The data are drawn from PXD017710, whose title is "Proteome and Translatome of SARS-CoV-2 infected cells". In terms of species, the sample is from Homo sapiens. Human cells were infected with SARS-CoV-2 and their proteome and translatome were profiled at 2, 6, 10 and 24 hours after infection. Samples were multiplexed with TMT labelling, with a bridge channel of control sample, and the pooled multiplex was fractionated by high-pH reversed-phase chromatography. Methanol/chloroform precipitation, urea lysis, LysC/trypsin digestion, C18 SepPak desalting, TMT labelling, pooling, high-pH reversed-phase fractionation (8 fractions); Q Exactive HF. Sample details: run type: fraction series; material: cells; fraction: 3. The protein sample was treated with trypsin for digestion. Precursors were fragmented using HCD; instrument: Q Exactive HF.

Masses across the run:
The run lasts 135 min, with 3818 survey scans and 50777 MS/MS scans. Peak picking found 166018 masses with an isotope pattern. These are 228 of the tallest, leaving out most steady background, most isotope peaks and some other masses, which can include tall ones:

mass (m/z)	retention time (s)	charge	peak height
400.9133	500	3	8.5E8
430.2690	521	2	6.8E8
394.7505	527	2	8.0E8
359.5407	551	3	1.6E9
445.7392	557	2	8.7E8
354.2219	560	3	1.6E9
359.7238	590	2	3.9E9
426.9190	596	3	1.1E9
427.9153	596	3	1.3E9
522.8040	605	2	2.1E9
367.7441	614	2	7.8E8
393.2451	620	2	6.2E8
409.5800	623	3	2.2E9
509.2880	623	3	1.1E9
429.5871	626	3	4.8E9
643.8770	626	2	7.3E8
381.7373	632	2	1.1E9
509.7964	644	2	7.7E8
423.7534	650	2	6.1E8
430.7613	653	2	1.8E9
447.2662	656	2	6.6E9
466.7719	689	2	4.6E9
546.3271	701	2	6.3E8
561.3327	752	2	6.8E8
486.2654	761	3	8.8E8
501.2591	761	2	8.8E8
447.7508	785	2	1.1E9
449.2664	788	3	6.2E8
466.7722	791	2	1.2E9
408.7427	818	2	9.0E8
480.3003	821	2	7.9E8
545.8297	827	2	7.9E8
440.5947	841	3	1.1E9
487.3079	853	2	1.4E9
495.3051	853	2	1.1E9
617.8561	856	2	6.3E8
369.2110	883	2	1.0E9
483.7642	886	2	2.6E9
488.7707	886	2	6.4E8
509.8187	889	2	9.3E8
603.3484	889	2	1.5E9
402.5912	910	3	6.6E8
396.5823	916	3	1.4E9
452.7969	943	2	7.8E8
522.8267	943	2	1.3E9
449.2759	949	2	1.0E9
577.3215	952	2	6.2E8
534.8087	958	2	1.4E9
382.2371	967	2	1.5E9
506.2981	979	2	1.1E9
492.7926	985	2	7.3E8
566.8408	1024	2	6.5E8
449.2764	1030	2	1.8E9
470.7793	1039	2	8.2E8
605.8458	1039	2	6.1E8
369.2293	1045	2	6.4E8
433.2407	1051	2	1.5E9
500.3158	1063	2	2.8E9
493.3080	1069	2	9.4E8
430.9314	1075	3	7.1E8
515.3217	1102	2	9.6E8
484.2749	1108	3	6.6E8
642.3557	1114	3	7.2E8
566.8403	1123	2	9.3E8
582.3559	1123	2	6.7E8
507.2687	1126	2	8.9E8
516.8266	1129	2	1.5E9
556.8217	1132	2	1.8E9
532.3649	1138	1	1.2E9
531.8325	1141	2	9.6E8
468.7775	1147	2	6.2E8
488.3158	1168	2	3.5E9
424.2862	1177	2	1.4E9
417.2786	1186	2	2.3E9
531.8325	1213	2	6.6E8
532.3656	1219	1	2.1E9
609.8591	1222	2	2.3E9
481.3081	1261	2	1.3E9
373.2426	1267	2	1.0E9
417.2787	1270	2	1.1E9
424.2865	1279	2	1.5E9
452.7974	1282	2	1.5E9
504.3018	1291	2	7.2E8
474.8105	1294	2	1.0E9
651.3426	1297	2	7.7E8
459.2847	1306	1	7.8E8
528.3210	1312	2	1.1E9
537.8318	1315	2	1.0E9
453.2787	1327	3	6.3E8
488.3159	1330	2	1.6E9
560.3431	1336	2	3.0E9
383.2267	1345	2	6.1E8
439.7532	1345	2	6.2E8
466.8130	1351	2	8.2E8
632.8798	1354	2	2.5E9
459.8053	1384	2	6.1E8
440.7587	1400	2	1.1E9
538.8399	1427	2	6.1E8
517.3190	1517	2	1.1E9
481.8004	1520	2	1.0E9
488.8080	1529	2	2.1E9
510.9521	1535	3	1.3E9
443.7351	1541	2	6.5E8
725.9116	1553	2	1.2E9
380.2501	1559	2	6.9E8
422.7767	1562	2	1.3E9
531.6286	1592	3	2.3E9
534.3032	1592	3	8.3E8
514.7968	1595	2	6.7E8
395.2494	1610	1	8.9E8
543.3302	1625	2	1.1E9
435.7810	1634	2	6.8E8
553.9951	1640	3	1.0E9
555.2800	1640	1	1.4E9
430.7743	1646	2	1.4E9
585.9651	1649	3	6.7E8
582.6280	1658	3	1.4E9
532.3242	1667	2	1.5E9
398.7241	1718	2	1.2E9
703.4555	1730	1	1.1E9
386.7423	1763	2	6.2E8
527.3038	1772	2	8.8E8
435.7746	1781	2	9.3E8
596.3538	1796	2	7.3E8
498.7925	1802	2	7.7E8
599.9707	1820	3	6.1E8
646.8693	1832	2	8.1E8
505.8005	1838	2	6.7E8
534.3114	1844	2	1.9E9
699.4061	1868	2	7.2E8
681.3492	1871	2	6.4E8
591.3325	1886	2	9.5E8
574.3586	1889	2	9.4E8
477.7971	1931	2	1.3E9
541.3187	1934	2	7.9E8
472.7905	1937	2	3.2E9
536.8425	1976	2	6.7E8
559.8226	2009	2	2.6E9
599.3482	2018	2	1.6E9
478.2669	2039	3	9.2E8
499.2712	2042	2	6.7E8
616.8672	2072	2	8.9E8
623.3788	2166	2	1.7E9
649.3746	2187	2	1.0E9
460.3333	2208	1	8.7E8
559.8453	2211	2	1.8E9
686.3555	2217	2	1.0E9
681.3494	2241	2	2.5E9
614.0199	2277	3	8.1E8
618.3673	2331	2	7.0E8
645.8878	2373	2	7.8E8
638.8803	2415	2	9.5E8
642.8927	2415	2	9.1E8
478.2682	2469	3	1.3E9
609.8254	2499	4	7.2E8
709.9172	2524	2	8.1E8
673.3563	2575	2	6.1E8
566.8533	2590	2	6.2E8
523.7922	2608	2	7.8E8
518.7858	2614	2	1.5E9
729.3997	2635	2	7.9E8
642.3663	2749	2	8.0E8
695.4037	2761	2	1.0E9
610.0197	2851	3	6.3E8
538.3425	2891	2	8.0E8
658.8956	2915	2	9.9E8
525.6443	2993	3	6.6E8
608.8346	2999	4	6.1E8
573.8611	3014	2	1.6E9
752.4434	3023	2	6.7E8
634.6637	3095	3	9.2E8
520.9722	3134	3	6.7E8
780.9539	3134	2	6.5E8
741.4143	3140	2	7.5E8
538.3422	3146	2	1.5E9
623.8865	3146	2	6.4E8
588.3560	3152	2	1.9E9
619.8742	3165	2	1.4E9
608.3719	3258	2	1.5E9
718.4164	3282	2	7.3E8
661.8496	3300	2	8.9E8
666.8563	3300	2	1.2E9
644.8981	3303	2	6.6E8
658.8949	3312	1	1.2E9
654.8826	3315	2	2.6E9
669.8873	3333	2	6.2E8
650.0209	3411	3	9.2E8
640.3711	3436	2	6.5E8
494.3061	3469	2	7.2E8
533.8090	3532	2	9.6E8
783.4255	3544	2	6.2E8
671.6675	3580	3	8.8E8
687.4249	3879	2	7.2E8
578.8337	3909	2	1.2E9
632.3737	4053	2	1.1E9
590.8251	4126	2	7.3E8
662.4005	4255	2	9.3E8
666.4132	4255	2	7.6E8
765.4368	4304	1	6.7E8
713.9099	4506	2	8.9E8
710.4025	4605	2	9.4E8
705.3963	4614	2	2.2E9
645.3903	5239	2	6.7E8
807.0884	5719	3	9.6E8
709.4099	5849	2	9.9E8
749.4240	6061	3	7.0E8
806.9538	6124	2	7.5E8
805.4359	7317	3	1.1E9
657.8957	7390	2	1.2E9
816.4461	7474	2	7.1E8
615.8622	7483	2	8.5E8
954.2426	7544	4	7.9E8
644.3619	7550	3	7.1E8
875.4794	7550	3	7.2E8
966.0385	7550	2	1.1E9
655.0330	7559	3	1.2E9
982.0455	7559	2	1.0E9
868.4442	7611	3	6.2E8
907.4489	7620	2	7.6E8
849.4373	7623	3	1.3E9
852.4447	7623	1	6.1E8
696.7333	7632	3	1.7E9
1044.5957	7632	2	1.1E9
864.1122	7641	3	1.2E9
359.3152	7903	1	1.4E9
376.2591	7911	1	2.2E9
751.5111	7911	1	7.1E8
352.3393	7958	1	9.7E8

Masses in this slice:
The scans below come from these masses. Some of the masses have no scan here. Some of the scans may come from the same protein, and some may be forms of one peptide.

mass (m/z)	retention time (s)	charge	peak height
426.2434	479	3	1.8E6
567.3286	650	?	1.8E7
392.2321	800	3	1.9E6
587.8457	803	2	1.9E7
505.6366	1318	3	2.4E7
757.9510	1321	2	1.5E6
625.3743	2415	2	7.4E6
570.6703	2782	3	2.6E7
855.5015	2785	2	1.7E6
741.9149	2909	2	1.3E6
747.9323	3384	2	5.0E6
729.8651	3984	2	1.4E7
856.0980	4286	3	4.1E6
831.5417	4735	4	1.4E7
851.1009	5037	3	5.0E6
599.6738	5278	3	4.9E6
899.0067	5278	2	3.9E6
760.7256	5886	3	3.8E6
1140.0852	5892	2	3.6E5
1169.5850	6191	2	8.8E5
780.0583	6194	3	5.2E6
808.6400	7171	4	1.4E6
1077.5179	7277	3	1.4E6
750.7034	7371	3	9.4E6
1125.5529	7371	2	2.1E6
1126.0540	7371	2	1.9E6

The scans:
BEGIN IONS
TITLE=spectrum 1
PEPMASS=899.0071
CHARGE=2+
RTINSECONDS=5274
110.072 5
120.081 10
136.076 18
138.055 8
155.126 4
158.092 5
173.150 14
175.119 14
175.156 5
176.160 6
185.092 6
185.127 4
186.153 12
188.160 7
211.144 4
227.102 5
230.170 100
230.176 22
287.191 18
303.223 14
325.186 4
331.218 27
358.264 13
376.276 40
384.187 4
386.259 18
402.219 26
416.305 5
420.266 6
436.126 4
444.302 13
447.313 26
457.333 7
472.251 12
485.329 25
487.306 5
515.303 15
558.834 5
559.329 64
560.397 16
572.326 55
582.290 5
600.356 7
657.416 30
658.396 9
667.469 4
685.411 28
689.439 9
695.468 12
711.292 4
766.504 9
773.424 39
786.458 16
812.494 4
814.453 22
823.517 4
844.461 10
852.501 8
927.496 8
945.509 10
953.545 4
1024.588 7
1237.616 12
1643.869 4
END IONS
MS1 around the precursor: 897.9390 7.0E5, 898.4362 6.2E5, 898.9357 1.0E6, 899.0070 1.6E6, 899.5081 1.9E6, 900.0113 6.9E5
Assigned peaks:
| m/z | ion |
|---|---|
| 376.276 | y1 +K(+229.16) |
| 447.313 | y2 +A |
| 560.397 | y3 +I |
| 689.439 | y4 +E |
| 852.501 | y5 +Y |
| 953.545 | y6 +T |
| 1024.588 | y7 +A |
| 331.218 | b1 +(+229.16)-T |
| 444.302 | b2 +L |
| 559.329 | b3 +D |
| 658.396 | b4 +V |
| 773.424 | b5 +D |
| 844.461 | b6 +A |
| 945.509 | b7 +T |
| 1237.616 | b9 +YE |
| 358.264 | y1-H2O |
| 927.496 | b7-H2O |
| 303.223 | a1 |
| 416.305 | a2 |
| 136.076 | imm. Y |
| 230.170 | whole tag |
Assignment: (+229.16)-TLDVDATYEIAK(+229.16)
Assignment confidence: high, 99%
Alternative assignments: n/a
Source protein: DNA ligase 1 (LIG1, P18858)

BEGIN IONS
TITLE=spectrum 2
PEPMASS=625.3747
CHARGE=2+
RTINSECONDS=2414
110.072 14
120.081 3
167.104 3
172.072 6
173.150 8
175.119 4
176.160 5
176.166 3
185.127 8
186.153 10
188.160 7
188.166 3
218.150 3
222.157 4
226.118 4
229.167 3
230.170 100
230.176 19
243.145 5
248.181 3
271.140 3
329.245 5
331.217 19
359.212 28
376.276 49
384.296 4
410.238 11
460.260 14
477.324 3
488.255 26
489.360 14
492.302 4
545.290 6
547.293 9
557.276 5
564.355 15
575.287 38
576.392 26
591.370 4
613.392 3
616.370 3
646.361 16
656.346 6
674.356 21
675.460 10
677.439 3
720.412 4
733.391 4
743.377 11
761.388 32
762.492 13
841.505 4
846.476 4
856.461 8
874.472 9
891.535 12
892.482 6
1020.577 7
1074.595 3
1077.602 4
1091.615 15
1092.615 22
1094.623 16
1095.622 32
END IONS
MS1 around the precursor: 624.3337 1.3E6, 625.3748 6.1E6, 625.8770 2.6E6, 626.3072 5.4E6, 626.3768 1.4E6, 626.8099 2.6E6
Assigned peaks:
| m/z | ion |
|---|---|
| 376.276 | y1 +K(+229.16) |
| 489.360 | y2 +L |
| 576.392 | y3 +S |
| 675.460 | y4 +V |
| 762.492 | y5 +S |
| 891.535 | y6 +E |
| 359.212 | b1 +(+229.16)-E |
| 488.255 | b2 +E |
| 575.287 | b3 +S |
| 674.356 | b4 +V |
| 761.388 | b5 +S |
| 874.472 | b6 +L |
| 557.276 | b3-H2O |
| 656.346 | b4-H2O |
| 743.377 | b5-H2O |
| 856.461 | b6-H2O |
| 331.217 | a1 |
| 460.260 | a2 |
| 547.293 | a3 |
| 646.361 | a4 |
| 733.391 | a5 |
| 846.476 | a6 |
| 616.370 | precursor-H2O 2+ |
| 230.170 | whole tag |
Assignment: (+229.16)-EESVSLK(+229.16)
Assignment confidence: high, 99%
Alternative assignments: n/a
Source protein: Cyclin-dependent kinase 13 (CDK13, Q14004)

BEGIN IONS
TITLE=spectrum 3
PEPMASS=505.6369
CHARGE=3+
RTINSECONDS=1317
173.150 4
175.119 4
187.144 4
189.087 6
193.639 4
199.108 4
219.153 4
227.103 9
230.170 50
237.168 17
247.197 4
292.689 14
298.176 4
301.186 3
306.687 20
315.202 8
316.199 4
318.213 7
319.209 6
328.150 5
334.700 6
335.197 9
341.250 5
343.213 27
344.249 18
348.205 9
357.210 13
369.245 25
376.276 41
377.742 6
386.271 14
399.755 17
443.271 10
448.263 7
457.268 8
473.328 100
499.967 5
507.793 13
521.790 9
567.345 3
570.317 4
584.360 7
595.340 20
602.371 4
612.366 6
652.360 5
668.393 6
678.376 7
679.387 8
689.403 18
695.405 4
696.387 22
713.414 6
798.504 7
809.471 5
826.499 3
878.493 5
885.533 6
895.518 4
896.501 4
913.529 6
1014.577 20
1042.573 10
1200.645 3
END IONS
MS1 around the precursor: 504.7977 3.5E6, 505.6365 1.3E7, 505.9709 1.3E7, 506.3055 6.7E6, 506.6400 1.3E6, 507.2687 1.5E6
Assigned peaks:
| m/z | ion |
|---|---|
| 376.276 | y1 +K(+229.16) |
| 473.328 | y2 +P |
| 237.168 | y2 2+ |
| 602.371 | y3 +E |
| 689.403 | y4 +S |
| 386.271 | b1 +(+229.16)-R |
| 193.639 | b1 2+ |
| 612.366 | b3 +PE |
| 306.687 | b3 2+ |
| 713.414 | b4 +T |
| 357.210 | b4 2+ |
| 826.499 | b5 +I |
| 913.529 | b6 +S |
| 457.268 | b6 2+ |
| 1042.573 | b7 +E |
| 521.790 | b7 2+ |
| 570.317 | b8 2+ +P |
| 584.360 | y3-H2O |
| 595.340 | b3-NH3 |
| 298.176 | b3-NH3 2+ |
| 695.405 | b4-H2O |
| 696.387 | b4-NH3 |
| 348.205 | b4-H2O 2+ |
| 809.471 | b5-NH3 |
| 895.518 | b6-H2O |
| 896.501 | b6-NH3 |
| 448.263 | b6-H2O 2+ |
| 798.504 | a5 |
| 885.533 | a6 |
| 1014.577 | a7 |
| 199.108 | internal PE-CO |
| 227.103 | internal PE |
| 328.150 | internal PET |
| 230.170 | whole tag |
Assignment: (+229.16)-RPETISEPK(+229.16)
Assignment confidence: high, 99%
Alternative assignments: n/a
Source protein: Tyrosyl-DNA phosphodiesterase 2 (TDP2, O95551)

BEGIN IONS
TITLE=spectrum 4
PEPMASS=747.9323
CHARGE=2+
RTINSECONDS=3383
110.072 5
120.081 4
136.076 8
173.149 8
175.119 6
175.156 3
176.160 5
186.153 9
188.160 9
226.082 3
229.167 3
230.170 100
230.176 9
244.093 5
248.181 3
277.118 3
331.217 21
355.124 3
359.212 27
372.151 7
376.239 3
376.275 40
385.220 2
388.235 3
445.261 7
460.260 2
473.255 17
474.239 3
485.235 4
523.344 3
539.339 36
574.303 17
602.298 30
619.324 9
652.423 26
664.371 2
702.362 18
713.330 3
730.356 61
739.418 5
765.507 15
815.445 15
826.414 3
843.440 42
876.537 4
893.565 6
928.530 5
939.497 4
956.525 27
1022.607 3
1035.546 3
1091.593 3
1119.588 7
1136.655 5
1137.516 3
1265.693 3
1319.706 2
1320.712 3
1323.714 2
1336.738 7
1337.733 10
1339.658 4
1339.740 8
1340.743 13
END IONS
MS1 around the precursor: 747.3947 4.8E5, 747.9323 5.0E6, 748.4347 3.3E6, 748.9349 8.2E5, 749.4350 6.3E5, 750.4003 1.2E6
Assigned peaks:
| m/z | ion |
|---|---|
| 376.275 | y1 +K(+229.16) |
| 539.339 | y2 +Y |
| 652.423 | y3 +L |
| 765.507 | y4 +L |
| 893.565 | y5 +Q |
| 1022.607 | y6 +E |
| 1136.655 | y7 +N |
| 359.212 | b1 +(+229.16)-E |
| 473.255 | b2 +N |
| 602.298 | b3 +E |
| 730.356 | b4 +Q |
| 843.440 | b5 +L |
| 956.525 | b6 +L |
| 1119.588 | b7 +Y |
| 876.537 | y5-NH3 |
| 713.330 | b4-NH3 |
| 826.414 | b5-NH3 |
| 939.497 | b6-NH3 |
| 331.217 | a1 |
| 445.261 | a2 |
| 574.303 | a3 |
| 702.362 | a4 |
| 815.445 | a5 |
| 928.530 | a6 |
| 1091.593 | a7 |
| 739.418 | precursor-NH3 2+ |
| 226.082 | internal NE-H2O |
| 244.093 | internal NE |
| 372.151 | internal NEQ |
| 485.235 | internal NEQL |
| 136.076 | imm. Y |
| 230.170 | whole tag |
Assignment: (+229.16)-ENEQLLYK(+229.16)
Assignment confidence: high, 99%
Alternative assignments: n/a
Source protein: TBC1 domain family member 5 (TBC1D5, Q92609)

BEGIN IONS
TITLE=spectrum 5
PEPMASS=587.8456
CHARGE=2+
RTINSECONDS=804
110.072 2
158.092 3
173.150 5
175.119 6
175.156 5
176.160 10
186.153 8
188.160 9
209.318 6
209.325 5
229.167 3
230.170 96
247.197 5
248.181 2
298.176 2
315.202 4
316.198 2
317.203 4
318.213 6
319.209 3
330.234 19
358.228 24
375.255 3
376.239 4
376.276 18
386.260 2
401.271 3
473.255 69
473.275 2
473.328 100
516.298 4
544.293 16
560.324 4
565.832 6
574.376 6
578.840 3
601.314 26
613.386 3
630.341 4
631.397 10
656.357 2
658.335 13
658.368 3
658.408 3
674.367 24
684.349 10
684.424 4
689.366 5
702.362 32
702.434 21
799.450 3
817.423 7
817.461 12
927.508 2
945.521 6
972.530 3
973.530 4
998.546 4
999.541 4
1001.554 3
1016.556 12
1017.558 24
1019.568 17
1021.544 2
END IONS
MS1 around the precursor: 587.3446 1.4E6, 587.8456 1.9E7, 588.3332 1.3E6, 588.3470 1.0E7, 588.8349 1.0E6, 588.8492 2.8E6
Assigned peaks:
| m/z | ion |
|---|---|
| 376.276 | y1 +K(+229.16) |
| 473.328 | y2 +P |
| 574.376 | y3 +T |
| 631.397 | y4 +G |
| 316.198 | y4 2+ |
| 702.434 | y5 +A |
| 817.461 | y6 +D |
| 358.228 | b1 +(+229.16)-Q |
| 473.255 | b2 +D |
| 544.293 | b3 +A |
| 601.314 | b4 +G |
| 702.362 | b5 +T |
| 613.386 | y4-H2O |
| 684.424 | y5-H2O |
| 799.450 | y6-H2O |
| 684.349 | b5-H2O |
| 330.234 | a1 |
| 516.298 | a3 |
| 674.367 | a5 |
| 578.840 | precursor-H2O 2+ |
| 230.170 | whole tag |
Assignment: (+229.16)-QDAGTPK(+229.16)
Assignment confidence: high, 99%
Alternative assignments: n/a
Source protein: 1-phosphatidylinositol 4,5-bisphosphate phosphodiesterase gamma-1 (PLCG1, P19174)

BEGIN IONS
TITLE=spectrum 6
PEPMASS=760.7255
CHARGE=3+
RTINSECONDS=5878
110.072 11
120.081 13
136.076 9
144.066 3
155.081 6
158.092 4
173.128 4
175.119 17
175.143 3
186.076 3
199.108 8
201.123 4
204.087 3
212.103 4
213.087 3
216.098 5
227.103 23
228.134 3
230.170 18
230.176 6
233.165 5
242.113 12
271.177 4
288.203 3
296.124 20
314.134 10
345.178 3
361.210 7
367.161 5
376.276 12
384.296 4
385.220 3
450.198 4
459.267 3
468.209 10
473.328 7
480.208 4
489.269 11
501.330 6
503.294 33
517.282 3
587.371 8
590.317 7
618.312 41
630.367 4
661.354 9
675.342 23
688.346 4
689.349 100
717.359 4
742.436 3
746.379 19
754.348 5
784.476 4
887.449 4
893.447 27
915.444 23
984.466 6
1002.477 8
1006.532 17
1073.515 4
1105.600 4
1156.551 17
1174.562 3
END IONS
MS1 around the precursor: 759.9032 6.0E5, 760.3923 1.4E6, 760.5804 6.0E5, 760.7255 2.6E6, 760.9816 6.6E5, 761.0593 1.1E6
Assigned peaks:
| m/z | ion |
|---|---|
| 175.119 | y1 +R |
| 288.203 | y2 +L |
| 503.294 | y4 +TN |
| 675.342 | y6 +GD |
| 746.379 | y7 +A |
| 893.447 | y8 +F |
| 1006.532 | y9 +I |
| 1105.600 | y10 +V |
| 361.210 | b1 +(+229.16)-M |
| 489.269 | b2 +Q |
| 618.312 | b3 +E |
| 689.349 | b4 +A |
| 915.444 | b6 +PE |
| 1002.477 | b7 +S |
| 1073.515 | b8 +A |
| 1174.562 | b9 +T |
| 158.092 | y1-NH3 |
| 271.177 | y2-NH3 |
| 385.220 | y3-NH3 |
| 984.466 | b7-H2O |
| 1156.551 | b9-H2O |
| 590.317 | a3 |
| 661.354 | a4 |
| 887.449 | a6 |
| 173.128 | internal TV-CO |
| 199.108 | internal PE-CO |
| 201.123 | internal TV |
| 216.098 | internal TN |
| 227.103 | internal PE |
| 228.134 | internal NL |
| 296.124 | internal PES-H2O |
| 314.134 | internal PES |
| 120.081 | imm. F |
| 230.170 | whole tag |
Assignment: (+229.16)-MQEAPESATVIFAGDTNLR as its M+1 isotope
Assignment confidence: high, 99%
Alternative assignments: n/a
Source protein: Tyrosyl-DNA phosphodiesterase 2 (TDP2, O95551)

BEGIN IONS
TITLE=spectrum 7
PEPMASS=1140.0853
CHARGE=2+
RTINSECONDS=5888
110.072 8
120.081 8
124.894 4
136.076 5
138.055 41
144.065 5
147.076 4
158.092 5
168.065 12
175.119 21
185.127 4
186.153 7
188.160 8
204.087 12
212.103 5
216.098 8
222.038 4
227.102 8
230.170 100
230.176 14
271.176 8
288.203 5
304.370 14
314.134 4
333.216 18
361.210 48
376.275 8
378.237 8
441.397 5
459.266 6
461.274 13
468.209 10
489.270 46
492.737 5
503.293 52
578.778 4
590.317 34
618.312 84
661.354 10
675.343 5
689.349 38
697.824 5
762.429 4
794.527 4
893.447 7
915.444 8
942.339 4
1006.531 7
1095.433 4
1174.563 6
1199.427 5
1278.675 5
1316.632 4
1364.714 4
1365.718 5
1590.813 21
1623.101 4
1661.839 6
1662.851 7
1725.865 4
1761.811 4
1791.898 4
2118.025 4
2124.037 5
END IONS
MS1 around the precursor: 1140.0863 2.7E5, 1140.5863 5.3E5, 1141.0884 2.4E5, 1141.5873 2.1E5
Assigned peaks:
| m/z | ion |
|---|---|
| 175.119 | y1 +R |
| 288.203 | y2 +L |
| 503.293 | y4 +TN |
| 675.343 | y6 +GD |
| 893.447 | y8 +FA |
| 1006.531 | y9 +I |
| 1364.714 | y13 |
| 1590.813 | y15 +PE |
| 361.210 | b1 +(+229.16)-M |
| 489.270 | b2 +Q |
| 618.312 | b3 +E |
| 689.349 | b4 +A |
| 915.444 | b6 +PE |
| 1174.563 | b9 +SAT |
| 1661.839 | b14 |
| 158.092 | y1-NH3 |
| 271.176 | y2-NH3 |
| 333.216 | a1 |
| 461.274 | a2 |
| 590.317 | a3 |
| 661.354 | a4 |
| 216.098 | internal TN |
| 227.102 | internal PE |
| 314.134 | internal PES |
| 120.081 | imm. F |
| 230.170 | whole tag |
| 1365.718 | y13 isotope |
| 1662.851 | b14 isotope |
Assignment: (+229.16)-MQEAPESATVIFAGDTNLR
Assignment confidence: high, 99%
Alternative assignments: n/a
Source protein: Tyrosyl-DNA phosphodiesterase 2 (TDP2, O95551)

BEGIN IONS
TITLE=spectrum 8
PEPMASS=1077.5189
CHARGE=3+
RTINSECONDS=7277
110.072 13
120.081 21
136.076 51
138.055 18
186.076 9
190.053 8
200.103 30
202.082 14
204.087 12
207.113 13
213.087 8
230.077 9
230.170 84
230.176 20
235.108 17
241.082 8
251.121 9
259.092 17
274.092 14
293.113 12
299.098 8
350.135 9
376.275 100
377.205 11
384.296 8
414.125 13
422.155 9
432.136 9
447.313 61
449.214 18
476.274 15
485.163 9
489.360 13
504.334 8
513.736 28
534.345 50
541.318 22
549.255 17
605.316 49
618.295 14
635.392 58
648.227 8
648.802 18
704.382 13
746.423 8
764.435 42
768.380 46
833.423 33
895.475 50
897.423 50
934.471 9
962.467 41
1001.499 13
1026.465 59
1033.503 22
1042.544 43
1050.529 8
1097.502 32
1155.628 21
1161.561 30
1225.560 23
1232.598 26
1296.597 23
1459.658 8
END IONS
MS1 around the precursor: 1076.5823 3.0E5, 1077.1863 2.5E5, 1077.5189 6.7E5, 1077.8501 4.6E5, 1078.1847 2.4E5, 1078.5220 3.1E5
Assigned peaks:
| m/z | ion |
|---|---|
| 376.275 | y1 +K(+229.16) |
| 447.313 | y2 +A |
| 534.345 | y3 +S |
| 635.392 | y4 +T |
| 764.435 | y5 +E |
| 895.475 | y6 +M |
| 1042.544 | y7 +F |
| 1155.628 | y8 +L |
| 377.205 | b1 +(+229.16)-M(+15.99) |
| 476.274 | b2 +V |
| 605.316 | b3 +E |
| 768.380 | b4 +Y |
| 897.423 | b5 +E |
| 1026.465 | b6 +E |
| 1097.502 | b7 +A |
| 1225.560 | b8 +Q |
| 1296.597 | b9 +A |
| 1459.658 | b10 +Y |
| 746.423 | y5-H2O |
| 541.318 | b3-CH4SO |
| 704.382 | b4-CH4SO |
| 833.423 | b5-CH4SO |
| 962.467 | b6-CH4SO |
| 1033.503 | b7-CH4SO |
| 1161.561 | b8-CH4SO |
| 1232.598 | b9-CH4SO |
| 200.103 | internal AQ |
| 202.082 | internal NS |
| 207.113 | internal AY-CO |
| 230.077 | internal DN |
| 235.108 | internal AY |
| 241.082 | internal EE-H2O |
| 259.092 | internal EE |
| 293.113 | internal EY |
| 350.135 | internal YAD |
| 422.155 | internal EYE |
| 432.136 | internal DDNS |
| 120.081 | imm. F |
| 136.076 | imm. Y |
| 230.170 | whole tag |
Assignment: (+229.16)-M(+15.99)VEYEEAQAYADDNSLLFMETSAK(+229.16) as its M+1 isotope
Assignment confidence: high, 99%
Alternative assignments: n/a
Source protein: Ras-related protein Rab-5B (RAB5B, P61020)

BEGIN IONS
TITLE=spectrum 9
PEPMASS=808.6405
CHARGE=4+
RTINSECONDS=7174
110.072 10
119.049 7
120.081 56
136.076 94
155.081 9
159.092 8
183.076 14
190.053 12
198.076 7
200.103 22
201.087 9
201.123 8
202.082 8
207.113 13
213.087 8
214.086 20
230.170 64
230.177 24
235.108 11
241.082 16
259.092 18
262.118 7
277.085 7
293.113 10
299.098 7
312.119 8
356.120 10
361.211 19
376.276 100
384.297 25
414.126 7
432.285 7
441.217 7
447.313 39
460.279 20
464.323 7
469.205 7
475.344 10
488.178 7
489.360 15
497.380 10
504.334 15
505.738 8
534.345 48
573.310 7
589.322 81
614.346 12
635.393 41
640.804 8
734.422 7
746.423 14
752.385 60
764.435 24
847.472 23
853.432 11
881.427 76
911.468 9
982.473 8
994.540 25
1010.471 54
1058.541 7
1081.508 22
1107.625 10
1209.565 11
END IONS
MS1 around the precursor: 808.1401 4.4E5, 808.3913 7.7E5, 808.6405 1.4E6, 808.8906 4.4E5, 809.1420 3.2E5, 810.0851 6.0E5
Assigned peaks:
| m/z | ion |
|---|---|
| 376.276 | y1 +K(+229.16) |
| 447.313 | y2 +A |
| 534.345 | y3 +S |
| 635.393 | y4 +T |
| 764.435 | y5 +E |
| 911.468 | y6 +M(+15.99) |
| 1058.541 | y7 +F |
| 361.211 | b1 +(+229.16)-M |
| 460.279 | b2 +V |
| 589.322 | b3 +E |
| 752.385 | b4 +Y |
| 881.427 | b5 +E |
| 1010.471 | b6 +E |
| 1081.508 | b7 +A |
| 1209.565 | b8 +Q |
| 746.423 | y5-H2O |
| 847.472 | y6-CH4SO |
| 994.540 | y7-CH4SO |
| 1107.625 | y8-CH4SO |
| 432.285 | a2 |
| 853.432 | a5 |
| 982.473 | a6 |
| 183.076 | internal EA-H2O |
| 200.103 | internal AQ |
| 201.087 | internal EA |
| 201.123 | internal SL |
| 202.082 | internal NS |
| 207.113 | internal AY-CO |
| 235.108 | internal AY |
| 241.082 | internal EE-H2O |
| 259.092 | internal EE |
| 277.085 | internal M(+15.99)E |
| 293.113 | internal EY |
| 120.081 | imm. F |
| 136.076 | imm. Y |
| 230.170 | whole tag |
Assignment: (+229.16)-MVEYEEAQAYADDNSLLFM(+15.99)ETSAK(+229.16) as its M+2 isotope
Assignment confidence: high, 98%
Alternative assignments: n/a
Source protein: Ras-related protein Rab-5B (RAB5B, P61020)

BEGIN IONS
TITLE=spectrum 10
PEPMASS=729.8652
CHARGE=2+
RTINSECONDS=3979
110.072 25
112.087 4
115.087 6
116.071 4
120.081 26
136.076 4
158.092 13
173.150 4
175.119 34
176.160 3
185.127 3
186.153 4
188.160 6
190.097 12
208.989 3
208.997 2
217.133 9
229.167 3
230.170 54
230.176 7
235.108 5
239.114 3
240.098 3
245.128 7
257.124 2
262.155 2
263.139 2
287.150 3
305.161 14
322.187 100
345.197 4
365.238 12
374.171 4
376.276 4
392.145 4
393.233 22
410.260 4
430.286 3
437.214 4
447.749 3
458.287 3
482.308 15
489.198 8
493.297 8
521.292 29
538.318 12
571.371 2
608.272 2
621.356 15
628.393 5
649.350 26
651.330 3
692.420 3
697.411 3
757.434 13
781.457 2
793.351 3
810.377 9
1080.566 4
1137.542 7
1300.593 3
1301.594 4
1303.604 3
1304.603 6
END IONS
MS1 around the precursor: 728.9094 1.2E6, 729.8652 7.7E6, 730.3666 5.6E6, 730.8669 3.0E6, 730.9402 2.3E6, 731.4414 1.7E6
Assigned peaks:
| m/z | ion |
|---|---|
| 175.119 | y1 +R |
| 322.187 | y2 +F |
| 437.214 | y3 +D |
| 810.377 | y6 +PFE |
| 393.233 | b1 +(+229.16)-Y |
| 521.292 | b2 +Q |
| 649.350 | b3 +Q |
| 1137.542 | b7 |
| 158.092 | y1-NH3 |
| 305.161 | y2-NH3 |
| 793.351 | y6-NH3 |
| 365.238 | a1 |
| 493.297 | a2 |
| 621.356 | a3 |
| 217.133 | internal PF-CO |
| 245.128 | internal PF |
| 257.124 | internal QQ |
| 374.171 | internal PFE |
| 392.145 | internal FED |
| 489.198 | internal PFED |
| 112.087 | imm. R-NH3 |
| 120.081 | imm. F |
| 136.076 | imm. Y |
| 230.170 | whole tag |
Assignment: (+229.16)-YQQPFEDFR
Assignment confidence: high, 99%
Alternative assignments: n/a
Source protein: 1-phosphatidylinositol 4,5-bisphosphate phosphodiesterase gamma-1 (PLCG1, P19174)

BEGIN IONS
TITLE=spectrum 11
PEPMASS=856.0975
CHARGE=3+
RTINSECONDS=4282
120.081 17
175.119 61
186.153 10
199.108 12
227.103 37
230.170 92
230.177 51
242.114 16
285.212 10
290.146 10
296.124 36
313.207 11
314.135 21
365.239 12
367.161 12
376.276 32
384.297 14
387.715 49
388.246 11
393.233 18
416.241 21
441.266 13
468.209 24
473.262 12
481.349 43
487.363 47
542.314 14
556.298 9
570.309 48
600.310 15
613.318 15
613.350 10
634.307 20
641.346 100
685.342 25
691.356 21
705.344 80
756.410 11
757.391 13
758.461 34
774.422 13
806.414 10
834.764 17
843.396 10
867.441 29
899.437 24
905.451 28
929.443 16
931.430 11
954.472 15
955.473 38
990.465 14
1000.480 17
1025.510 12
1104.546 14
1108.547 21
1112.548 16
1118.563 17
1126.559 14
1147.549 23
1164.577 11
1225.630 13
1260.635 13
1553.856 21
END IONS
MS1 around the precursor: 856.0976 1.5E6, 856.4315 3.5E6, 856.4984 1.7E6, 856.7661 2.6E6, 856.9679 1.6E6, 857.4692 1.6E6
Assigned peaks:
| m/z | ion |
|---|---|
| 175.119 | y1 +R |
| 290.146 | y2 +D |
| 774.422 | y6 |
| 387.715 | y6 2+ |
| 1164.577 | y10 |
| 634.307 | b3 +(+229.16)-M(+15.99)QE |
| 705.344 | b4 +A |
| 756.410 | y6-H2O |
| 757.391 | y6-NH3 |
| 929.443 | y8-NH3 |
| 1147.549 | y10-NH3 |
| 1260.635 | y11-NH3 |
| 441.266 | b2-CH4SO |
| 570.309 | b3-CH4SO |
| 641.346 | b4-CH4SO |
| 867.441 | b6-CH4SO |
| 954.472 | b7-CH4SO |
| 1025.510 | b8-CH4SO |
| 1126.559 | b9-CH4SO |
| 1225.630 | b10-CH4SO |
| 834.764 | precursor-CH4SO 3+ |
| 296.124 | internal PES-H2O |
| 314.135 | internal PES |
| 120.081 | imm. F |
| 230.170 | whole tag |
Assignment: (+229.16)-M(+15.99)QEAPESATVIFAGDTNLRDR
Assignment confidence: fairly high, 90%
Alternative assignments: n/a
Source protein: Tyrosyl-DNA phosphodiesterase 2 (TDP2, O95551)

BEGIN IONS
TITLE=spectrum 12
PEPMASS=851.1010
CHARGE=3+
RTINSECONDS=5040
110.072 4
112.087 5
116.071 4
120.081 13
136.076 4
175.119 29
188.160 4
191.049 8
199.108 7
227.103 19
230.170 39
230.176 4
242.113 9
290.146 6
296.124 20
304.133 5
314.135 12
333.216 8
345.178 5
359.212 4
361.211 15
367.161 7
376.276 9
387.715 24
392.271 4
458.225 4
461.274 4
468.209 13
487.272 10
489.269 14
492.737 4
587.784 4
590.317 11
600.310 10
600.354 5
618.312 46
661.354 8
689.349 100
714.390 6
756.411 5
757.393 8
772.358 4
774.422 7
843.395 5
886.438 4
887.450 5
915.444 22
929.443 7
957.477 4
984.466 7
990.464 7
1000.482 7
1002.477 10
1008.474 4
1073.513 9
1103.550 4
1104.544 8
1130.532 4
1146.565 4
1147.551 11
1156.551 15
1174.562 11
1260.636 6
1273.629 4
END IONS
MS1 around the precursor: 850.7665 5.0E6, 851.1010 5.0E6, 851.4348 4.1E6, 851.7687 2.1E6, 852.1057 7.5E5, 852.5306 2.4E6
Assigned peaks:
| m/z | ion |
|---|---|
| 175.119 | y1 +R |
| 290.146 | y2 +D |
| 774.422 | y6 |
| 387.715 | y6 2+ |
| 361.211 | b1 +(+229.16)-M |
| 489.269 | b2 +Q |
| 618.312 | b3 +E |
| 689.349 | b4 +A |
| 915.444 | b6 +PE |
| 1002.477 | b7 +S |
| 1073.513 | b8 +A |
| 1174.562 | b9 +T |
| 1273.629 | b10 +V |
| 756.411 | y6-H2O |
| 757.393 | y6-NH3 |
| 929.443 | y8-NH3 |
| 1000.482 | y9-NH3 |
| 1146.565 | y10-H2O |
| 1147.551 | y10-NH3 |
| 1260.636 | y11-NH3 |
| 984.466 | b7-H2O |
| 1156.551 | b9-H2O |
| 333.216 | a1 |
| 461.274 | a2 |
| 590.317 | a3 |
| 661.354 | a4 |
| 887.450 | a6 |
| 199.108 | internal PE-CO |
| 227.103 | internal PE |
| 296.124 | internal PES-H2O |
| 314.135 | internal PES |
| 112.087 | imm. R-NH3 |
| 120.081 | imm. F |
| 230.170 | whole tag |
Assignment: (+229.16)-MQEAPESATVIFAGDTNLRDR as its M+1 isotope
Assignment confidence: high, 99%
Alternative assignments: n/a
Source protein: Tyrosyl-DNA phosphodiesterase 2 (TDP2, O95551)

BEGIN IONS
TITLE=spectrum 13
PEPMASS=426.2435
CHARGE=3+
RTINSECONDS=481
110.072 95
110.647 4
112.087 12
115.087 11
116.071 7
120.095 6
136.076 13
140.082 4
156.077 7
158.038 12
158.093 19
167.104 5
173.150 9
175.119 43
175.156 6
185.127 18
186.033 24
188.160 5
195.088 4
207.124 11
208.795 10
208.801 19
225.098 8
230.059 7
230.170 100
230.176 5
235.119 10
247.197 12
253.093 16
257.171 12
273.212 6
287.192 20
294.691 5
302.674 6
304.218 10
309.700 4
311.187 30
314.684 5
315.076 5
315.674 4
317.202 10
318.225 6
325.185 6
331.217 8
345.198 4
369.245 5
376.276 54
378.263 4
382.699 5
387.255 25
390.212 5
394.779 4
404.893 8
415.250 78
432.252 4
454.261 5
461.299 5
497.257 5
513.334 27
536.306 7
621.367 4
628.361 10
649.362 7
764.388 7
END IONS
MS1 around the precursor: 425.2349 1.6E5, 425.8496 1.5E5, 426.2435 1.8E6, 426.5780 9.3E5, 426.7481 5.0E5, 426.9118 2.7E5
Assigned peaks:
| m/z | ion |
|---|---|
| 376.276 | y1 +K(+229.16) |
| 513.334 | y2 +H |
| 257.171 | y2 2+ |
| 628.361 | y3 +D |
| 314.684 | y3 2+ |
| 287.192 | b1 +(+229.16)-G |
| 415.250 | b2 +Q |
| 649.362 | b4 +PH |
| 325.185 | b4 2+ |
| 764.388 | b5 +D |
| 382.699 | b5 2+ |
| 387.255 | a2 |
| 621.367 | a4 |
| 110.072 | imm. H |
| 230.170 | whole tag |
Assignment: (+229.16)-GQPHDHK(+229.16)
Assignment confidence: high, 99%
Alternative assignments: n/a
Source protein: Probable JmjC domain-containing histone demethylation protein 2C (JMJD1C, Q15652)

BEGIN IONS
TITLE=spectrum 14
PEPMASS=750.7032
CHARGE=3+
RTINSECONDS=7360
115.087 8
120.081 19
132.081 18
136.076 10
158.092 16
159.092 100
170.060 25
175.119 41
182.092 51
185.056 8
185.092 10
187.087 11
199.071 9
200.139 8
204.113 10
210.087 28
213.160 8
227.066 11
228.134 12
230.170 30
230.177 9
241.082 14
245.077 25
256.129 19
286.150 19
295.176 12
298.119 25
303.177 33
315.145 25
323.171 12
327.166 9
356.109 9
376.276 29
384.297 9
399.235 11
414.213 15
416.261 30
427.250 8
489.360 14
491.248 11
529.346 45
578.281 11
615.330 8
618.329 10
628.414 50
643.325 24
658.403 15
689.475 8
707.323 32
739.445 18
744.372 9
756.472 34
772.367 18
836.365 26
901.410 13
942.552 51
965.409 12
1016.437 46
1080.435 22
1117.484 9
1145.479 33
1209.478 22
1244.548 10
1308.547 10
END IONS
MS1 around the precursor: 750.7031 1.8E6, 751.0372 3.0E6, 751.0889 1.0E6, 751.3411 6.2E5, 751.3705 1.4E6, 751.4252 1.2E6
Assigned peaks:
| m/z | ion |
|---|---|
| 175.119 | y1 +R |
| 303.177 | y3 +GA |
| 416.261 | y4 +I |
| 529.346 | y5 +I |
| 628.414 | y6 +V |
| 756.472 | y7 +Q |
| 942.552 | y8 +W |
| 491.248 | b2 +(+229.16)-M(+15.99)N |
| 578.281 | b3 +S |
| 707.323 | b4 +E |
| 836.365 | b5 +E |
| 965.409 | b6 +E |
| 1080.435 | b7 +D |
| 1209.478 | b8 +E |
| 1308.547 | b9 +V |
| 158.092 | y1-NH3 |
| 286.150 | y3-NH3 |
| 399.235 | y4-NH3 |
| 739.445 | y7-NH3 |
| 427.250 | b2-CH4SO |
| 643.325 | b4-CH4SO |
| 772.367 | b5-CH4SO |
| 901.410 | b6-CH4SO |
| 1016.437 | b7-CH4SO |
| 1145.479 | b8-CH4SO |
| 1244.548 | b9-CH4SO |
| 200.139 | internal QV-CO |
| 213.160 | internal VI |
| 227.066 | internal ED-H2O |
| 228.134 | internal QV |
| 245.077 | internal ED |
| 315.145 | internal WQ |
| 414.213 | internal VWQ |
| 159.092 | imm. W |
| 230.170 | whole tag |
Assignment: (+229.16)-M(+15.99)NSEEEDEVWQVIIGAR
Assignment confidence: high, 99%
Alternative assignments: n/a
Source protein: Diablo IAP-binding mitochondrial protein (DIABLO, Q9NR28)

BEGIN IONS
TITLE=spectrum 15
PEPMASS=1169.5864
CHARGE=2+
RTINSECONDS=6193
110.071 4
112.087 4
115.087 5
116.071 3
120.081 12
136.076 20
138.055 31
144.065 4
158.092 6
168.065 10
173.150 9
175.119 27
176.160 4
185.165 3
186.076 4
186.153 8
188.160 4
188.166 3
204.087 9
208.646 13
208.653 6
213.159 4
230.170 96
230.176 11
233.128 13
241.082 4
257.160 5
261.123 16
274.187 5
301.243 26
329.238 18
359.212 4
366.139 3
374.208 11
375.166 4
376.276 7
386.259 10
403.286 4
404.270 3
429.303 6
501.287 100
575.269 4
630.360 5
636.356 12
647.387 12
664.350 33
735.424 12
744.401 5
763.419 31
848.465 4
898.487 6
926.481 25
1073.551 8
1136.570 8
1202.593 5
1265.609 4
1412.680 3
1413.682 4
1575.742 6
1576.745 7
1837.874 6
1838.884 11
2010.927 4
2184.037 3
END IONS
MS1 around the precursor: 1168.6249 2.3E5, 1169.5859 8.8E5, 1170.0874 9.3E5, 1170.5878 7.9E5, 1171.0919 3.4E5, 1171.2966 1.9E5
Assigned peaks:
| m/z | ion |
|---|---|
| 175.119 | y1 +R |
| 274.187 | y2 +V |
| 647.387 | y5 +PYL |
| 848.465 | y7 +SN |
| 1136.570 | y10 +NSS |
| 1265.609 | y11 +E |
| 1412.680 | y12 +F |
| 1575.742 | y13 +Y |
| 1837.874 | y15 +YV |
| 329.238 | b1 +(+229.16)-V |
| 386.259 | b2 +G |
| 501.287 | b3 +D |
| 664.350 | b4 +Y |
| 763.419 | b5 +V |
| 926.481 | b6 +Y |
| 1073.551 | b7 +F |
| 1202.593 | b8 +E |
| 158.092 | y1-NH3 |
| 257.160 | y2-NH3 |
| 630.360 | y5-NH3 |
| 744.401 | y6-NH3 |
| 301.243 | a1 |
| 636.356 | a4 |
| 735.424 | a5 |
| 898.487 | a6 |
| 185.165 | internal LV-CO |
| 213.159 | internal LV |
| 233.128 | internal PY-CO |
| 261.123 | internal PY |
| 374.208 | internal PYL |
| 375.166 | internal NPY |
| 112.087 | imm. R-NH3 |
| 120.081 | imm. F |
| 136.076 | imm. Y |
| 230.170 | whole tag |
| 1413.682 | y12 isotope |
| 1576.745 | y13 isotope |
| 1838.884 | y15 isotope |
Assignment: (+229.16)-VGDYVYFENSSSNPYLVR
Assignment confidence: high, 99%
Alternative assignments: n/a
Source protein: Metastasis-associated protein MTA2 (MTA2, O94776)

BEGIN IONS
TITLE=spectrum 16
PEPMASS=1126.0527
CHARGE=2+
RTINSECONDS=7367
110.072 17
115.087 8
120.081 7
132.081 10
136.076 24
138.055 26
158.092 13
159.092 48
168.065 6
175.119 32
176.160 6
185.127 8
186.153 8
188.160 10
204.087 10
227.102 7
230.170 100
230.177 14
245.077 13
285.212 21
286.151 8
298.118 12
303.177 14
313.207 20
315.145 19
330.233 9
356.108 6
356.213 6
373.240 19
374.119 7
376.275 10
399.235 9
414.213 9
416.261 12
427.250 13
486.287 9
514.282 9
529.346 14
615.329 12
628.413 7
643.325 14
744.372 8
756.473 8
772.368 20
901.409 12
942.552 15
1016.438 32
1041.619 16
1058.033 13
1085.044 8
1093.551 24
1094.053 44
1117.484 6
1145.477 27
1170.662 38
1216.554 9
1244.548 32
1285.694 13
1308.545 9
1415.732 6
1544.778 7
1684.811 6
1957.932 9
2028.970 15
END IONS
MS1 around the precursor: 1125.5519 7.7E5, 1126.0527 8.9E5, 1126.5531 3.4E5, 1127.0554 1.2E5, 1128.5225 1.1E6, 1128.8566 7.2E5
Assigned peaks:
| m/z | ion |
|---|---|
| 175.119 | y1 +R |
| 303.177 | y3 +GA |
| 416.261 | y4 +I |
| 529.346 | y5 +I |
| 628.413 | y6 +V |
| 756.473 | y7 +Q |
| 942.552 | y8 +W |
| 1041.619 | y9 +V |
| 1170.662 | y10 +E |
| 1285.694 | y11 +D |
| 1308.545 | b9 |
| 158.092 | y1-NH3 |
| 286.151 | y3-NH3 |
| 399.235 | y4-NH3 |
| 427.250 | b2-CH4SO |
| 514.282 | b3-CH4SO |
| 643.325 | b4-CH4SO |
| 772.368 | b5-CH4SO |
| 901.409 | b6-CH4SO |
| 1016.438 | b7-CH4SO |
| 1145.477 | b8-CH4SO |
| 1244.548 | b9-CH4SO |
| 1093.551 | precursor-CH4SO 2+ |
| 356.108 | internal EED-H2O |
| 374.119 | internal EED |
| 414.213 | internal VWQ |
| 159.092 | imm. W |
| 230.170 | whole tag |
| 1094.053 | precursor-CH4SO 2+ isotope |
Assignment: (+229.16)-M(+15.99)NSEEEDEVWQVIIGAR as its M+1 isotope
Assignment confidence: high, 99%
Alternative assignments: n/a
Source protein: Diablo IAP-binding mitochondrial protein (DIABLO, Q9NR28)

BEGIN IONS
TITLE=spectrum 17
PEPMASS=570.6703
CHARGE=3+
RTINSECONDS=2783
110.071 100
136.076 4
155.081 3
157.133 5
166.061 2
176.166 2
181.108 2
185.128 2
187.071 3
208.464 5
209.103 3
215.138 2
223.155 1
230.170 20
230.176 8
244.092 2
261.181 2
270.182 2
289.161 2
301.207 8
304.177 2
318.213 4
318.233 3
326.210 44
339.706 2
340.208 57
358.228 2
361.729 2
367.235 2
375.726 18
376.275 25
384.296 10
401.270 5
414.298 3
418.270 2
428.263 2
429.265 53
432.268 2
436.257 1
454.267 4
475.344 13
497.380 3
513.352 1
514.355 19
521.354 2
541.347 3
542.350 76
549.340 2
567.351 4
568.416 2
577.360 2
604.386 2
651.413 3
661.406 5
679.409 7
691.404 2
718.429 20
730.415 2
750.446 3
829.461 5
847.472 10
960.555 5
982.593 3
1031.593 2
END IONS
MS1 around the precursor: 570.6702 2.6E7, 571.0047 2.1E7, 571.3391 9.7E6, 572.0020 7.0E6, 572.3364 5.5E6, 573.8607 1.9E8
Assigned peaks:
| m/z | ion |
|---|---|
| 376.275 | y1 +K(+229.16) |
| 475.344 | y2 +V |
| 604.386 | y3 +E |
| 661.406 | y4 +G |
| 718.429 | y5 +G |
| 847.472 | y6 +E |
| 960.555 | y7 +L |
| 1031.593 | y8 +A |
| 301.207 | b1 +(+229.16)-A |
| 429.265 | b2 +Q |
| 542.350 | b3 +I |
| 679.409 | b4 +H |
| 340.208 | b4 2+ |
| 750.446 | b5 +A |
| 375.726 | b5 2+ |
| 432.268 | b6 2+ +L |
| 829.461 | y6-H2O |
| 401.270 | a2 |
| 514.355 | a3 |
| 651.413 | a4 |
| 157.133 | internal AL-CO |
| 181.108 | internal HA-CO |
| 185.128 | internal AL |
| 187.071 | internal EG |
| 209.103 | internal HA |
| 244.092 | internal EGG |
| 110.071 | imm. H |
| 230.170 | whole tag |
Assignment: (+229.16)-AQIHALEGGEVK(+229.16)
Assignment confidence: high, 99%
Alternative assignments: n/a
Source protein: DNA ligase 1 (LIG1, P18858)

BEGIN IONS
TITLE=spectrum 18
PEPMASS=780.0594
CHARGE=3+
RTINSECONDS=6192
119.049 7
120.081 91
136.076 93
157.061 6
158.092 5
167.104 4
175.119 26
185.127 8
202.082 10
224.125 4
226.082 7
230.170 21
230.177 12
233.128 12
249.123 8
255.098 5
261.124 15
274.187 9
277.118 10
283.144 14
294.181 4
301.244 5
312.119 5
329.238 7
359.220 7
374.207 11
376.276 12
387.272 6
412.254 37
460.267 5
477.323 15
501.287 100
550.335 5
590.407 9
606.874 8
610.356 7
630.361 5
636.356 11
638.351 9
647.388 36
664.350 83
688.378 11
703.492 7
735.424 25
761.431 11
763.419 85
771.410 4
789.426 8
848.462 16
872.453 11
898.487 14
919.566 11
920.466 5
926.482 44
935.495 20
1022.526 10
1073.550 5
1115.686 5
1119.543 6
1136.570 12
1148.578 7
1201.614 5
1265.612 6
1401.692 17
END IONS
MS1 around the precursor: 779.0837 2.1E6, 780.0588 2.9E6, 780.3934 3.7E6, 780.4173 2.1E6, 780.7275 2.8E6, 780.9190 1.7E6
The same neutral mass as scan 15, in a different charge state and at about the same time. The peaks in common include scan 15's b6, b7, y1, y2, y5, y7, y10 and y11.
Assigned peaks:
| m/z | ion |
|---|---|
| 175.119 | y1 +R |
| 274.187 | y2 +V |
| 387.272 | y3 +L |
| 550.335 | y4 +Y |
| 647.388 | y5 +P |
| 761.431 | y6 +N |
| 848.462 | y7 +S |
| 935.495 | y8 +S |
| 1022.526 | y9 +S |
| 1136.570 | y10 +N |
| 1265.612 | y11 +E |
| 329.238 | b1 +(+229.16)-V |
| 501.287 | b3 +GD |
| 664.350 | b4 +Y |
| 763.419 | b5 +V |
| 926.482 | b6 +Y |
| 1073.550 | b7 +F |
| 158.092 | y1-NH3 |
| 630.361 | y5-NH3 |
| 1119.543 | y10-NH3 |
| 301.244 | a1 |
| 636.356 | a4 |
| 735.424 | a5 |
| 898.487 | a6 |
| 202.082 | internal NS |
| 233.128 | internal PY-CO |
| 249.123 | internal FE-CO |
| 261.124 | internal PY |
| 277.118 | internal FE |
| 374.207 | internal PYL |
| 120.081 | imm. F |
| 136.076 | imm. Y |
| 230.170 | whole tag |
Assignment: (+229.16)-VGDYVYFENSSSNPYLVR
Assignment confidence: high, 99%
Alternative assignments: n/a
Source protein: Metastasis-associated protein MTA2 (MTA2, O94776)

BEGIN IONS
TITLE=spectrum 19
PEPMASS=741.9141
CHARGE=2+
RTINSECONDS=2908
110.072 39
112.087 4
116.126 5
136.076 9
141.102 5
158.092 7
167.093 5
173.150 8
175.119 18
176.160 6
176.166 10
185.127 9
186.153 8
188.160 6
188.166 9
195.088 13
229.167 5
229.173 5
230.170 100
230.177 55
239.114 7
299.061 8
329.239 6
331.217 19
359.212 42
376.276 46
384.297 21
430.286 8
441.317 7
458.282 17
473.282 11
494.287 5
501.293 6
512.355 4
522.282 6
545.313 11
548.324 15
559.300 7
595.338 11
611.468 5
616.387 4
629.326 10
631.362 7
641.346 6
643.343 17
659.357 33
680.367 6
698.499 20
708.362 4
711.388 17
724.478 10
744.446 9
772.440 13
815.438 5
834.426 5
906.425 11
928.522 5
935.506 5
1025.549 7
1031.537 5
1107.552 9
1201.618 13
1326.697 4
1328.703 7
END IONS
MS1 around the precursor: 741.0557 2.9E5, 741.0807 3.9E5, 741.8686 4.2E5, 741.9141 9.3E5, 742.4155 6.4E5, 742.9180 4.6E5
Assigned peaks:
| m/z | ion |
|---|---|
| 376.276 | y1 +K(+229.16) |
| 548.324 | y3 +GD |
| 711.388 | y4 +Y |
| 1025.549 | y7 +SNI |
| 359.212 | b1 +(+229.16)-E |
| 458.282 | b2 +V |
| 545.313 | b3 +S |
| 659.357 | b4 +N |
| 772.440 | b5 +I |
| 935.506 | b6 +Y |
| 1107.552 | b8 +GD |
| 641.346 | b4-H2O |
| 331.217 | a1 |
| 430.286 | a2 |
| 631.362 | a4 |
| 744.446 | a5 |
| 136.076 | imm. Y |
| 230.170 | whole tag |
Assignment: (+229.16)-EVSNIYGDK(+229.16)
Assignment confidence: high, 99%
Alternative assignments: n/a
Source protein: Probable JmjC domain-containing histone demethylation protein 2C (JMJD1C, Q15652)

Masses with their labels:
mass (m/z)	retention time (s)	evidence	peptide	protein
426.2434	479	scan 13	(+229.16)-GQPHDHK(+229.16)	JMJD1C
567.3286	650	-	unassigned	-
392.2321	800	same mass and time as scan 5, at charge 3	(+229.16)-QDAGTPK(+229.16)	PLCG1
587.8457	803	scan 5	(+229.16)-QDAGTPK(+229.16)	PLCG1
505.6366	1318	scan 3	(+229.16)-RPETISEPK(+229.16)	TDP2
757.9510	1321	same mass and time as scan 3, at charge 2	(+229.16)-RPETISEPK(+229.16)	TDP2
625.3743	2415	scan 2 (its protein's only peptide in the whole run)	(+229.16)-EESVSLK(+229.16)	CDK13 (rests on one peptide)
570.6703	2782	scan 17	(+229.16)-AQIHALEGGEVK(+229.16)	LIG1
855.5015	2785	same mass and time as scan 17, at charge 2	(+229.16)-AQIHALEGGEVK(+229.16)	LIG1
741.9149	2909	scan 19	(+229.16)-EVSNIYGDK(+229.16)	JMJD1C
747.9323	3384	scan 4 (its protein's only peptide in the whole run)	(+229.16)-ENEQLLYK(+229.16)	TBC1D5 (rests on one peptide)
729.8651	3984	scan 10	(+229.16)-YQQPFEDFR	PLCG1
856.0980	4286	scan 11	(+229.16)-M(+15.99)QEAPESATVIFAGDTNLRDR	TDP2
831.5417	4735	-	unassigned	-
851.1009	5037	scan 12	(+229.16)-MQEAPESATVIFAGDTNLRDR as its M+1 isotope	TDP2
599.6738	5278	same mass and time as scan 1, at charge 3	(+229.16)-TLDVDATYEIAK(+229.16)	LIG1
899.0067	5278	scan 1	(+229.16)-TLDVDATYEIAK(+229.16)	LIG1
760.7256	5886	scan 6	(+229.16)-MQEAPESATVIFAGDTNLR as its M+1 isotope	TDP2
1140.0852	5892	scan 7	(+229.16)-MQEAPESATVIFAGDTNLR	TDP2
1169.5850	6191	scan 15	(+229.16)-VGDYVYFENSSSNPYLVR	MTA2
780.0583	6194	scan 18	(+229.16)-VGDYVYFENSSSNPYLVR	MTA2
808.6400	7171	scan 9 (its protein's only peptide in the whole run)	(+229.16)-MVEYEEAQAYADDNSLLFM(+15.99)ETSAK(+229.16) as its M+2 isotope	RAB5B (rests on one peptide)
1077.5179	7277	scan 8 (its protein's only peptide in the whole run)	(+229.16)-M(+15.99)VEYEEAQAYADDNSLLFMETSAK(+229.16) as its M+1 isotope	RAB5B (rests on one peptide)
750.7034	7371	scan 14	(+229.16)-M(+15.99)NSEEEDEVWQVIIGAR	DIABLO
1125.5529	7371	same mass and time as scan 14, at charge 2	(+229.16)-M(+15.99)NSEEEDEVWQVIIGAR	DIABLO
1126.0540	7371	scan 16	(+229.16)-M(+15.99)NSEEEDEVWQVIIGAR as its M+1 isotope	DIABLO

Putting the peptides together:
- Scans 1 and 17: 2 peptides of DNA ligase 1 (LIG1, P18858). These scans cover residues 574-585 and 726-737 of its 919 residues.
- Scans 3, 6, 7, 11 and 12: 3 peptides of Tyrosyl-DNA phosphodiesterase 2 (TDP2, O95551). These scans cover residues 74-82 and 248-268 of its 362 residues.
- Scans 5 and 10: 2 peptides of 1-phosphatidylinositol 4,5-bisphosphate phosphodiesterase gamma-1 (PLCG1, P19174). These scans cover residues 614-620 and 1253-1261 of its 1290 residues.
- Scans 13 and 19: 2 peptides of Probable JmjC domain-containing histone demethylation protein 2C (JMJD1C, Q15652). These scans cover residues 1113-1121 and 1894-1900 of its 2540 residues.